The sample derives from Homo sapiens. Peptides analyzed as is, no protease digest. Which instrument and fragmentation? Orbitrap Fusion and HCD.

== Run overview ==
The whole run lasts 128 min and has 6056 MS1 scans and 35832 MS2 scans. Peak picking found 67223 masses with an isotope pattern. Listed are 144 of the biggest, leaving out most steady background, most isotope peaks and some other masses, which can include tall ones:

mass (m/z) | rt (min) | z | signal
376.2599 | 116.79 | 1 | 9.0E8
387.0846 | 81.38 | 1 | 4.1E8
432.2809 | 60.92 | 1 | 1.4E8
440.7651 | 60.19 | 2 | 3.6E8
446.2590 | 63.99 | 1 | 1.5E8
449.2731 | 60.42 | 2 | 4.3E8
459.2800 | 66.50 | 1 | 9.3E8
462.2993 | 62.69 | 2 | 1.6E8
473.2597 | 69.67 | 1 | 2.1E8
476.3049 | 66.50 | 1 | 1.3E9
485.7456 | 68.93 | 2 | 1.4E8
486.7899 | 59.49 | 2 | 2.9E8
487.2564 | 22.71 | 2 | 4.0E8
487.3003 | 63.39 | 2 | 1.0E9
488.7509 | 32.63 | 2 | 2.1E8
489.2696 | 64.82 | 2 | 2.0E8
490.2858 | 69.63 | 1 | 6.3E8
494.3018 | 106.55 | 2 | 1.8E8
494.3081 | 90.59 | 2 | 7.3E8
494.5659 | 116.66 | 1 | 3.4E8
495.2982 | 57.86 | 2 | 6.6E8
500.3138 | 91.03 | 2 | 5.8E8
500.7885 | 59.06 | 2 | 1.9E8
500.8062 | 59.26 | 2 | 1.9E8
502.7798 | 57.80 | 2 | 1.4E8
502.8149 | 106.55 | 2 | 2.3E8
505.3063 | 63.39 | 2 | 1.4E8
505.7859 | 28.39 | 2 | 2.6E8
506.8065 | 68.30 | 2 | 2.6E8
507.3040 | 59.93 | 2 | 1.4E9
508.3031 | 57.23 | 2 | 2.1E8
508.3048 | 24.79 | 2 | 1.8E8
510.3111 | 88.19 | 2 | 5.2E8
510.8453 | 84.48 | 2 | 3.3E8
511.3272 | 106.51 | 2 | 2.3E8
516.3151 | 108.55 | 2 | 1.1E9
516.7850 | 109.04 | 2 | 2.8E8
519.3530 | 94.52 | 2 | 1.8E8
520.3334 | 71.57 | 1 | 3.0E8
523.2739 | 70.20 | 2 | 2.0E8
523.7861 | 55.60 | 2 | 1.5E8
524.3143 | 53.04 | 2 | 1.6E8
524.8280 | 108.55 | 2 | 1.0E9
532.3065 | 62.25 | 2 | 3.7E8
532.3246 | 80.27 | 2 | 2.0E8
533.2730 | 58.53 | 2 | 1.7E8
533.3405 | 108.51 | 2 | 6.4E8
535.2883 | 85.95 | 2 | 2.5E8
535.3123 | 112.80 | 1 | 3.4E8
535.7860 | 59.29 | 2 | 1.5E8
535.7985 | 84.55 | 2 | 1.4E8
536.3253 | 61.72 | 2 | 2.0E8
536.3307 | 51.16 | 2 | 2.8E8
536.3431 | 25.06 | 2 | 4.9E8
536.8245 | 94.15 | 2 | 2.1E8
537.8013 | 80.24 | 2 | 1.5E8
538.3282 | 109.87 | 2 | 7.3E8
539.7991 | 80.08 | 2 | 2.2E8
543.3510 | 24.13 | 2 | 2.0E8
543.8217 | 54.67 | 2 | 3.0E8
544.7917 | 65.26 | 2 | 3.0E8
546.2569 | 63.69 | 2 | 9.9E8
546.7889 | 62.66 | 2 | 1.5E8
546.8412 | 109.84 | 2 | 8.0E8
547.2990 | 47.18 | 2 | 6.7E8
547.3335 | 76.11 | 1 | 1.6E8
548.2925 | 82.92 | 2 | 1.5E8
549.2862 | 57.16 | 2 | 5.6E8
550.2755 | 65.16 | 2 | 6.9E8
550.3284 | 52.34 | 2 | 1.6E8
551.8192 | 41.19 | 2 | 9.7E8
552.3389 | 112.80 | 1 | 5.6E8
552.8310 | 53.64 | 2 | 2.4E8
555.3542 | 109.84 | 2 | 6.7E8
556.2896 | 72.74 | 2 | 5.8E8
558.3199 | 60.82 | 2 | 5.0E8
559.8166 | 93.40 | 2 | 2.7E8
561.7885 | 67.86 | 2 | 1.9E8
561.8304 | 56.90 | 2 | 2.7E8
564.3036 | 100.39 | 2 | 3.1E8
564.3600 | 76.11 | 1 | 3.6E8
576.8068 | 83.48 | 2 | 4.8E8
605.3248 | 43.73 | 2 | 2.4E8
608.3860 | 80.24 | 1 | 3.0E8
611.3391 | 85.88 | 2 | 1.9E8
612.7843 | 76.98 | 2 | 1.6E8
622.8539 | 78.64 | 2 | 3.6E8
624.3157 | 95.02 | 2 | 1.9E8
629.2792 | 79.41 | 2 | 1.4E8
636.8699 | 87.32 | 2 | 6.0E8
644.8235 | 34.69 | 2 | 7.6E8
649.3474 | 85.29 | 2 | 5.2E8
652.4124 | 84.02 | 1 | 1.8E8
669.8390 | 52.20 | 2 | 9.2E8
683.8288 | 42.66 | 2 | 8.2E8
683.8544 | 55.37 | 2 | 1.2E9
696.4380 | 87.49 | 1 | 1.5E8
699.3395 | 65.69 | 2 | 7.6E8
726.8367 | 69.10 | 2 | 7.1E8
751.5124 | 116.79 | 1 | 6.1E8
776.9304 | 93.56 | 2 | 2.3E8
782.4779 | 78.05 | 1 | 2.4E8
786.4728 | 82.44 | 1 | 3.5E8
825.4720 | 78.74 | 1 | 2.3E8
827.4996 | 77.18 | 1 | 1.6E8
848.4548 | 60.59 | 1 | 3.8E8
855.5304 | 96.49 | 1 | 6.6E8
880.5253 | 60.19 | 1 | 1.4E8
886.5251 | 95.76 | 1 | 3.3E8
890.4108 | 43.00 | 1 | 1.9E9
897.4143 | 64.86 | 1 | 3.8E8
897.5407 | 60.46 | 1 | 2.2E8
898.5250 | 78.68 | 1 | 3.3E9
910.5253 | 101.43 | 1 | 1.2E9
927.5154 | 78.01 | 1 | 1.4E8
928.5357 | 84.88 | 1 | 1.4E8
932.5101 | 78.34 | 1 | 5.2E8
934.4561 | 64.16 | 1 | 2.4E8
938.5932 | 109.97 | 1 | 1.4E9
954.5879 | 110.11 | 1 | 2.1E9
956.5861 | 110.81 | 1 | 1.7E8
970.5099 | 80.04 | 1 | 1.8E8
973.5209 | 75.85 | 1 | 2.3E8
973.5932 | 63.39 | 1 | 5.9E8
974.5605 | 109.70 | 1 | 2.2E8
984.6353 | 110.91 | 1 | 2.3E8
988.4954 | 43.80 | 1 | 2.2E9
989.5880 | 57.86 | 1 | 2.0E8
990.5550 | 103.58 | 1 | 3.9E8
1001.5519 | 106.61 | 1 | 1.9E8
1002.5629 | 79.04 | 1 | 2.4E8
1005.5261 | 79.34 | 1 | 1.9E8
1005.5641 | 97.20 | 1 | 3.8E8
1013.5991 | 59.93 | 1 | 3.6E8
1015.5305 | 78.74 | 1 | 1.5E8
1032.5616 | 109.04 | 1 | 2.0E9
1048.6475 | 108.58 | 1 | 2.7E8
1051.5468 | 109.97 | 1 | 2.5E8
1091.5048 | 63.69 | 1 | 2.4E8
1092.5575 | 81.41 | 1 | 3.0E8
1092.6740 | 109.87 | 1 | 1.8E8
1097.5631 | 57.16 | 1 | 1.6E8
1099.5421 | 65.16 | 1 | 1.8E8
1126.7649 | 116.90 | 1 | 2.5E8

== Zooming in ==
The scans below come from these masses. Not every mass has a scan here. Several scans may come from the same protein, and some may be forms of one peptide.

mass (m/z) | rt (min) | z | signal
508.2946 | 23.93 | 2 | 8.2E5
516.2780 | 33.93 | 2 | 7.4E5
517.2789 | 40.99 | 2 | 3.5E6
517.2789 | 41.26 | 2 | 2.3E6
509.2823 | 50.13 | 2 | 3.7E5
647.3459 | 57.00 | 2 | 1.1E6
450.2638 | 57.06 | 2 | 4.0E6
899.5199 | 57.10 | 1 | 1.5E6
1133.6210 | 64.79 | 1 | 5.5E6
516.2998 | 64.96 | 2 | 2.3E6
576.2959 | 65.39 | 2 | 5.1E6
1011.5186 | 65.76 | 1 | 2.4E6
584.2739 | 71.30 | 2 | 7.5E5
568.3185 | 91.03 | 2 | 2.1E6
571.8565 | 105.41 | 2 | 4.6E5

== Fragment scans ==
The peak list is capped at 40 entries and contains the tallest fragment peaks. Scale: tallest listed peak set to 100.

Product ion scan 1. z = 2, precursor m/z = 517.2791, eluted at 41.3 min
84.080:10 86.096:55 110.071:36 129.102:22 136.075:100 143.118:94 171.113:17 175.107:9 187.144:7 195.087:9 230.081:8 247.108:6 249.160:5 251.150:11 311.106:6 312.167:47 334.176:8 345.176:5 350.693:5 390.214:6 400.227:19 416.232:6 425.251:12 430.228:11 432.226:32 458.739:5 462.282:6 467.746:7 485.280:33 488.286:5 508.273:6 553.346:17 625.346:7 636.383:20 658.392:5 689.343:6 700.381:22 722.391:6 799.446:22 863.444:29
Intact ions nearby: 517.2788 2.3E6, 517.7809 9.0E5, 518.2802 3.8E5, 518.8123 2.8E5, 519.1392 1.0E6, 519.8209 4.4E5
Ion assignments:
- y2 +GV, 175.107
- y3 +H, 312.167
- y4 +L, 425.251
- y5 +K, 553.346
- y6 +M[+15.9949], 700.381
- y6++, 350.693
- y7 +Y, 863.444
- y7++, 432.226
- b2 +GL, 171.113
- b3 +Y, 334.176
- b6 +M[+15.9949]KL, 722.391
- b7++ +H, 430.228
- b8++ +G, 458.739
- y6-CH4SO, 636.383
- y7-CH4SO, 799.446
- y7-CH4SO++, 400.227
- b6-CH4SO, 658.392
- a2, 143.118
- parent-CH4SO++, 485.280
- parent-H2O++, 508.273
- internal HG, 195.087
- internal LH, 251.150
- internal YM[+15.9949], 311.106
- imm K-NH3, 84.080
- imm L/I, 86.096
- imm H, 110.071
- imm Y, 136.075
Best candidate: GLYM[+15.9949]KLHGV
Conf.: very strong, 99%
Close rivals: none

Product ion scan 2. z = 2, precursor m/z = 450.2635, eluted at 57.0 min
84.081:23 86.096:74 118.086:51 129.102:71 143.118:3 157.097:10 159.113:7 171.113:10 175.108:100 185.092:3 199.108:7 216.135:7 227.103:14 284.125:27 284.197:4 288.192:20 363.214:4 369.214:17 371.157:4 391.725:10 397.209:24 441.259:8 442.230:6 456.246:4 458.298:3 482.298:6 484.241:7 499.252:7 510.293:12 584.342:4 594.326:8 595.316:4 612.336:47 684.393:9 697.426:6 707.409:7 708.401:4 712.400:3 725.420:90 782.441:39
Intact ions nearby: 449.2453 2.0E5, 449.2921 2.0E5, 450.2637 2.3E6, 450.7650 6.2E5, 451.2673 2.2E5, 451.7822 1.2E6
Ion assignments:
- y1 +V, 118.086
- y2 +G, 175.108
- y3 +L, 288.192
- y5 +GL, 458.298
- y7 +PE, 684.393
- b2 +KS, 216.135
- b4 +PE, 442.230
- b5 +G, 499.252
- b6 +L, 612.336
- b7 +L, 725.420
- b7++, 363.214
- b8 +G, 782.441
- b8++, 391.725
- y2-H2O, 157.097
- b2-NH3, 199.108
- b6-H2O, 594.326
- b6-NH3, 595.316
- b7-H2O, 707.409
- a6, 584.342
- a7, 697.426
- parent-H2O++, 441.259
- internal GL-CO, 143.118
- internal GL, 171.113
- internal SP, 185.092
- internal PE, 227.103
- internal PEG, 284.125
- internal GLL, 284.197
- internal SPEG, 371.157
- internal PEGL, 397.209
- internal PEGLL, 510.293
- imm K-NH3, 84.081
- imm L/I, 86.096
Best candidate: KSPEGLLGV
Conf.: very strong, 99%
Close rivals: none

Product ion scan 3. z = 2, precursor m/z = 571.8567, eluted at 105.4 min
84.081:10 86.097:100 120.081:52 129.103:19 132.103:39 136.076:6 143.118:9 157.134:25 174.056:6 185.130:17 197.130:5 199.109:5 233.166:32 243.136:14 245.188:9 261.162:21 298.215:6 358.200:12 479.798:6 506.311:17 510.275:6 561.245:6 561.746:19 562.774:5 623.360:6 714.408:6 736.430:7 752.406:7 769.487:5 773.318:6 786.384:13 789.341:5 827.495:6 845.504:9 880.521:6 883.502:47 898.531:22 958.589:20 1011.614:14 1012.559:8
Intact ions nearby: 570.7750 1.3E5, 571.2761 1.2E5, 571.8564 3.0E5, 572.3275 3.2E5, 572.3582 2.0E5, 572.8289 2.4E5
Ion assignments:
- y1 +L, 132.103
- y2 +L, 245.188
- y7, 845.504
- y8 +L, 958.589
- y8++, 479.798
- b2 +AL, 185.130
- b3 +L, 298.215
- b7, 769.487
- b8 +E, 898.531
- b9 +L, 1011.614
- b9++, 506.311
- y7-H2O, 827.495
- b8-H2O, 880.521
- a2, 157.134
- internal LE, 243.136
- imm K-NH3, 84.081
- imm L/I, 86.097
Best candidate: ALLEKLTELL
Conf.: strong, 95%
Close rivals: none
Probably mixed in: FLFSKFIEL [z=2] - b2 261.162, b5 623.360, y6 736.430, y7 883.502, b8 1012.559

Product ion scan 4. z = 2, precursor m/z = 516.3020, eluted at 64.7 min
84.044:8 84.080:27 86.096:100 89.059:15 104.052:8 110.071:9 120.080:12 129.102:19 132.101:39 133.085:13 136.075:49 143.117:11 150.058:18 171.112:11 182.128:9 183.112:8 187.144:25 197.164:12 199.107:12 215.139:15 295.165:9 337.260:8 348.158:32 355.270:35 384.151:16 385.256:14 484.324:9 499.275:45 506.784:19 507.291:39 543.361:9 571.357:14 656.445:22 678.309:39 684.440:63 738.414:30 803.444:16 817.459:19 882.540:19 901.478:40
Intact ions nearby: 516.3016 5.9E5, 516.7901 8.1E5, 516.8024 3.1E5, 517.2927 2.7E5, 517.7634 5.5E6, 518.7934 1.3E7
Ion assignments:
- y1 +M, 150.058
- y3 +PT, 348.158
- y7, 817.459
- b2 +TL, 215.139
- b4 +IR, 484.324
- b5 +S, 571.357
- b6 +I, 684.440
- b8 +PT, 882.540
- a2, 187.144
- a5, 543.361
- a6, 656.445
- parent-H2O++, 507.291
- imm L/I, 86.096
- imm M, 104.052
Best candidate: TLIRSIPTM
Conf.: very strong, 98%
Close rivals: none
Probably mixed in: KLLPNGDYL [z=2] - y1 132.101, y2 295.165, b3 355.270, y6 678.309, b7 738.414, b8 901.478

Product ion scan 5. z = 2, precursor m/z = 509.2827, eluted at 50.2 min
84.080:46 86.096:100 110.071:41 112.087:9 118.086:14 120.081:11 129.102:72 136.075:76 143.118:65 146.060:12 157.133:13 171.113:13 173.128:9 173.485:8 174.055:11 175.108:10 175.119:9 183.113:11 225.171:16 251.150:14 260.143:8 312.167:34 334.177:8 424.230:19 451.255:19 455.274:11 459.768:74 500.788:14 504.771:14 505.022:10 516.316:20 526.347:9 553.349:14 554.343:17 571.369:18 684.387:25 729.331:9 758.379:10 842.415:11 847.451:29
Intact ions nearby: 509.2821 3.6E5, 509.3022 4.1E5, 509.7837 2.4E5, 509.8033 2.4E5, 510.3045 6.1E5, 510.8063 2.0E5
Compared with scan 1, the neutral mass is about 15.99 Da lighter. Shared peaks include that scan's b2, b3, y2, y3 and y5. Moved by the same mass, divided by the ion's charge: scan 1's y6 to 684.387, y7 to 847.451, y7++ to 424.230.
Ion assignments:
- y1 +V, 118.086
- y2 +G, 175.108
- y3 +H, 312.167
- y5 +KL, 553.349
- y6 +M, 684.387
- y7 +Y, 847.451
- y7++, 424.230
- b2 +GL, 171.113
- b3 +Y, 334.177
- a2, 143.118
- internal LH, 251.150
- internal MK, 260.143
- imm K-NH3, 84.080
- imm L/I, 86.096
- imm H, 110.071
- imm Y, 136.075
Best candidate: GLYMKLHGV
Conf.: very strong, 99%
Close rivals: none

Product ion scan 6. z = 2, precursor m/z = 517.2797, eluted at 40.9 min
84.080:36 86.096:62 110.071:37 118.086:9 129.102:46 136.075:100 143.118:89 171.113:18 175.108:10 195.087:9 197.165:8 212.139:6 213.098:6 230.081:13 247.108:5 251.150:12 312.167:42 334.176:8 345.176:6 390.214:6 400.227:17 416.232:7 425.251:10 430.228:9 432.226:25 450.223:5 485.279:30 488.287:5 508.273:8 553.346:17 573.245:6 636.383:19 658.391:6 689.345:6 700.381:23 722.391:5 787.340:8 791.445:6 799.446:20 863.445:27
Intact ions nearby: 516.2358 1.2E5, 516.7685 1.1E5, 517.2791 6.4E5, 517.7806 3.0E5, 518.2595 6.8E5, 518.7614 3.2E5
The same precursor as scan 1 and at about the same time. Recurring here: scan 1's b7++, y2, y3, y4, y5, y6, y7 and y7++.
Ion assignments:
- y1 +V, 118.086
- y2 +G, 175.108
- y3 +H, 312.167
- y4 +L, 425.251
- y5 +K, 553.346
- y6 +M[+15.9949], 700.381
- y7 +Y, 863.445
- y7++, 432.226
- b2 +GL, 171.113
- b3 +Y, 334.176
- b6 +M[+15.9949]KL, 722.391
- b7++ +H, 430.228
- y6-CH4SO, 636.383
- y7-CH4SO, 799.446
- y7-CH4SO++, 400.227
- b6-CH4SO, 658.391
- b8-NH3++, 450.223
- a2, 143.118
- parent-CH4SO++, 485.279
- parent-H2O++, 508.273
- internal HG, 195.087
- internal LH, 251.150
- imm K-NH3, 84.080
- imm L/I, 86.096
- imm H, 110.071
- imm Y, 136.075
Best candidate: GLYM[+15.9949]KLHGV
Conf.: very strong, 99%
Close rivals: none

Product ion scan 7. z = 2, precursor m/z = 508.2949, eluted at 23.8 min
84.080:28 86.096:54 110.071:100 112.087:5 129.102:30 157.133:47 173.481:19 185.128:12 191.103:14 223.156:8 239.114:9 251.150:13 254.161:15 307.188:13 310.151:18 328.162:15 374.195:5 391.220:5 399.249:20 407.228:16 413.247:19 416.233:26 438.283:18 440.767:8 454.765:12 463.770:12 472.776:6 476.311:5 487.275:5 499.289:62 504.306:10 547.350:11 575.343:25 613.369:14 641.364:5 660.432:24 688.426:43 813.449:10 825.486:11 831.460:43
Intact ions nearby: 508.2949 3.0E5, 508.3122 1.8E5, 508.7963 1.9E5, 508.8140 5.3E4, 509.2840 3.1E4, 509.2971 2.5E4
Ion assignments:
- y2 +TA, 191.103
- y3 +H, 328.162
- y7, 831.460
- y7++, 416.233
- y8++ +L, 472.776
- b2 +AL, 185.128
- b4 +PR, 438.283
- b5 +H, 575.343
- b6 +L, 688.426
- b7 +H, 825.486
- b7++, 413.247
- b8++ +T, 463.770
- y3-H2O, 310.151
- y7-H2O, 813.449
- y7-H2O++, 407.228
- b8-H2O++, 454.765
- a2, 157.133
- a5, 547.350
- a6, 660.432
- parent-H2O++, 499.289
- internal HL-CO, 223.156
- internal HT, 239.114
- internal HL, 251.150
- internal PR, 254.161
- internal PRH, 391.220
- internal LPRH, 504.306
- internal PRHLH, 641.364
- imm L/I, 86.096
- imm H, 110.071
- imm R-NH3, 112.087
Best candidate: ALPRHLHTA
Conf.: very strong, 99%
Close rivals: none

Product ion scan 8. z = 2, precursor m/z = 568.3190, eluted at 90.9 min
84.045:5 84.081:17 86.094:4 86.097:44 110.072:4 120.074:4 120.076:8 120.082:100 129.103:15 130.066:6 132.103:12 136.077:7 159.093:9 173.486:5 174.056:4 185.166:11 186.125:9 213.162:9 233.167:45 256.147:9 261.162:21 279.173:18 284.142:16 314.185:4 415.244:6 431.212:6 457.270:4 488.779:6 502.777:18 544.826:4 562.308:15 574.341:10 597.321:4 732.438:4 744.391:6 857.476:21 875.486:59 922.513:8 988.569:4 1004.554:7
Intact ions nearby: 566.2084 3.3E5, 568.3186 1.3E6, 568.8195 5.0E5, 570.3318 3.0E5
Ion assignments:
- y1 +L, 132.103
- y2 +F, 279.173
- y4 +PW, 562.308
- y7 +GKQ, 875.486
- y8 +L, 988.569
- b2 +FL, 261.162
- b5 +GKQ, 574.341
- b7 +PW, 857.476
- b8 +F, 1004.554
- b8++, 502.777
- a2, 233.167
- internal GK, 186.125
- internal PW-CO, 256.147
- internal PW, 284.142
- internal GKQ, 314.185
- internal PWF, 431.212
- imm Q-NH3, 84.045
- imm K-NH3, 84.081
- imm L/I, 86.097
- imm F, 120.082
- imm W, 159.093
Best candidate: FLGKQPWFL
Conf.: very strong, 99%
Close rivals: none

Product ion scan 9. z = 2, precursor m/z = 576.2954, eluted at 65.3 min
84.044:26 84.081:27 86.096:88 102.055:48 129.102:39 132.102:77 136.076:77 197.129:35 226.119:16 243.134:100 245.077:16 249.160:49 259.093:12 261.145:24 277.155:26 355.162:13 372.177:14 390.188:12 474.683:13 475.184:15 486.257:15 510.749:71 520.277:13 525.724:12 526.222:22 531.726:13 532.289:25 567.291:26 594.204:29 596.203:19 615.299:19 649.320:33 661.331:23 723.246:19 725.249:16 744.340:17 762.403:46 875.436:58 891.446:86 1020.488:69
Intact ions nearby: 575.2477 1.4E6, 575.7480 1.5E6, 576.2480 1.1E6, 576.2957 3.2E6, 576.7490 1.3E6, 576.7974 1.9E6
Ion assignments:
- y1 +L, 132.102
- y2 +E, 261.145
- y3 +E, 390.188
- y7, 875.436
- b2 +YL, 277.155
- b4 +KD, 520.277
- b5 +E, 649.320
- b6 +I, 762.403
- b7 +E, 891.446
- b8 +E, 1020.488
- b8++, 510.749
- y2-H2O, 243.134
- y3-H2O, 372.177
- a2, 249.160
- parent-H2O++, 567.291
- internal DE, 245.077
- internal EE, 259.093
- internal LKDE, 486.257
- imm E-H2O, 84.044
- imm K-NH3, 84.081
- imm L/I, 86.096
- imm E, 102.055
- imm Y, 136.076
Best candidate: YLKDEIEEL
Conf.: very strong, 99%
Close rivals: none

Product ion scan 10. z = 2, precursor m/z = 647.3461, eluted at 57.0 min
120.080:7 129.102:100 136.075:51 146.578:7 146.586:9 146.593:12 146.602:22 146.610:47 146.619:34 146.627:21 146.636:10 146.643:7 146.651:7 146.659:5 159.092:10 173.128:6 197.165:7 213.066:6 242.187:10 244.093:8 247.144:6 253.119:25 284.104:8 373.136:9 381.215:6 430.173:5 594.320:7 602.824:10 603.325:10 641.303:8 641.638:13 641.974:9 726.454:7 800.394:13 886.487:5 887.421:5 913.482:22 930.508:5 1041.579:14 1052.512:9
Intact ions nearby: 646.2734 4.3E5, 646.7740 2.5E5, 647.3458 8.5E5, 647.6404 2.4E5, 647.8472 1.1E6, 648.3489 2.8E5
Ion assignments:
- y2 +YA, 253.119
- y3 +K, 381.215
- y8, 1052.512
- b2 +KL, 242.187
- b6, 800.394
- b7 +L, 913.482
- b8 +K, 1041.579
- b9++ +Y, 602.824
- b9-NH3++, 594.320
- internal NEE, 373.136
- internal WNE, 430.173
- imm Y, 136.075
- imm W, 159.092
- b9++ 13C, 603.325
Best candidate: KLWNEELKYA
Conf.: very strong, 99%
Close rivals: none

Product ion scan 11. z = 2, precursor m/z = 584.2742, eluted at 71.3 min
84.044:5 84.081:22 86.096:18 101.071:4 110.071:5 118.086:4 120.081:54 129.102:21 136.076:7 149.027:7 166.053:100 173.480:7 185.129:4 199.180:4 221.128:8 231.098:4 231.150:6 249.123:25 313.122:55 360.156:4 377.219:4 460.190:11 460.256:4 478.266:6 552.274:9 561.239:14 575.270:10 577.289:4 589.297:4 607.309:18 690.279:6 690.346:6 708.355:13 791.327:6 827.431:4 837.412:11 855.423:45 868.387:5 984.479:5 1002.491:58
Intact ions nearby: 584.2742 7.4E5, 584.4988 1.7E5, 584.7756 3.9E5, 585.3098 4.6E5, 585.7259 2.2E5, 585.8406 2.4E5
Ion assignments:
- y1 +M[+15.9949], 166.053
- y2 +F, 313.122
- y3 +F, 460.190
- y4 +T, 561.239
- y5 +E, 690.279
- y6 +T, 791.327
- b3 +KTF, 377.219
- b4 +T, 478.266
- b5 +E, 607.309
- b6 +T, 708.355
- b7 +F, 855.423
- b8 +F, 1002.491
- y2-CH4SO, 249.123
- b4-H2O, 460.256
- b5-H2O, 589.297
- b6-H2O, 690.346
- b7-H2O, 837.412
- b8-H2O, 984.479
- a7, 827.431
- parent-CH4SO++, 552.274
- parent-H2O++, 575.270
- internal TE, 231.098
- imm E-H2O, 84.044
- imm K-NH3, 84.081
- imm F, 120.081
Best candidate: KTFTETFFM[+15.9949]
Conf.: very strong, 99%
Close rivals: none

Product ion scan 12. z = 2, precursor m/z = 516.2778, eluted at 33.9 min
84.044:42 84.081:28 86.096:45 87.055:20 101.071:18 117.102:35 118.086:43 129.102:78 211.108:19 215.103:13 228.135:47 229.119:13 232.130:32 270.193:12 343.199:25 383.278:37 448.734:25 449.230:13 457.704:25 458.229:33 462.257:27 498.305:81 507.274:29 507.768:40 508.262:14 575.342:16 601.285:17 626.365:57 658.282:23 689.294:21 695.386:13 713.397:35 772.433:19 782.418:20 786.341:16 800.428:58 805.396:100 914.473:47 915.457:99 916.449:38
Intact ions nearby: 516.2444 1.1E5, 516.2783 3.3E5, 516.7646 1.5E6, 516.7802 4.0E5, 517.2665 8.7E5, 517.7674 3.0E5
Ion assignments:
- y1 +V, 118.086
- y2 +N, 232.130
- b2 +RI, 270.193
- b3 +I, 383.278
- b4 +D, 498.305
- b5 +Q, 626.365
- b6 +S, 713.397
- b7 +S, 800.428
- b8 +N, 914.473
- y2-NH3, 215.103
- b6-H2O, 695.386
- b7-H2O, 782.418
- b8-H2O++, 448.734
- b8-NH3++, 449.230
- a7, 772.433
- parent-H2O++, 507.274
- parent-NH3++, 507.768
- internal ID, 229.119
- imm Q-NH3, 84.044
- imm L/I, 86.096
- imm N, 87.055
- imm Q, 101.071
Best candidate: RIIDQSSNV
Conf.: very strong, 99%
Close rivals: none

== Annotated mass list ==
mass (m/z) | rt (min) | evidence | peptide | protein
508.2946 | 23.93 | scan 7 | ALPRHLHTA | DNAJC13
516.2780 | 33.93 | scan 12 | RIIDQSSNV | RABGAP1L
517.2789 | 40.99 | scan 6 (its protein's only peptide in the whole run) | GLYM[+15.9949]KLHGV | GATA4 (or a close relative) (rests on one peptide)
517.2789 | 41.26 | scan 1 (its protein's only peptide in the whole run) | GLYM[+15.9949]KLHGV | GATA4 (or a close relative) (rests on one peptide)
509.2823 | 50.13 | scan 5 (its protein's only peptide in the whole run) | GLYMKLHGV | GATA4 (or a close relative) (rests on one peptide)
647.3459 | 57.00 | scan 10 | KLWNEELKYA | NDC80
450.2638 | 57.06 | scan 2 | KSPEGLLGV | MED24
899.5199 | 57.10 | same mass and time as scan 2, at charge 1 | KSPEGLLGV | MED24
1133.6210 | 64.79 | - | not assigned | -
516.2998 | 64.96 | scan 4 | TLIRSIPTM | MED24
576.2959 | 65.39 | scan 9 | YLKDEIEEL | MTCL2
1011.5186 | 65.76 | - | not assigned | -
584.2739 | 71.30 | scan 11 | KTFTETFFM[+15.9949] | RABGAP1L
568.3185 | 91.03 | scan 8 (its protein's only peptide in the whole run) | FLGKQPWFL | GSTM2 (rests on one peptide)
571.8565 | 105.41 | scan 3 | ALLEKLTELL | DNAJC13

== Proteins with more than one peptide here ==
- Scans 2 and 4: 2 peptides of Mediator of RNA polymerase II transcription subunit 24 (MED24, O75448). These scans cover residues 220-228 and 430-438 of its 989 residues.
- Scans 3 and 7: 2 peptides of DnaJ homolog subfamily C member 13 (DNAJC13, O75165). These scans cover residues 609-617 and 2005-2014 of its 2243 residues.
- Scans 11 and 12: 2 peptides of Rab GTPase-activating protein 1-like (RABGAP1L, Q5R372). These scans cover residues 181-189 and 429-437 of its 815 residues.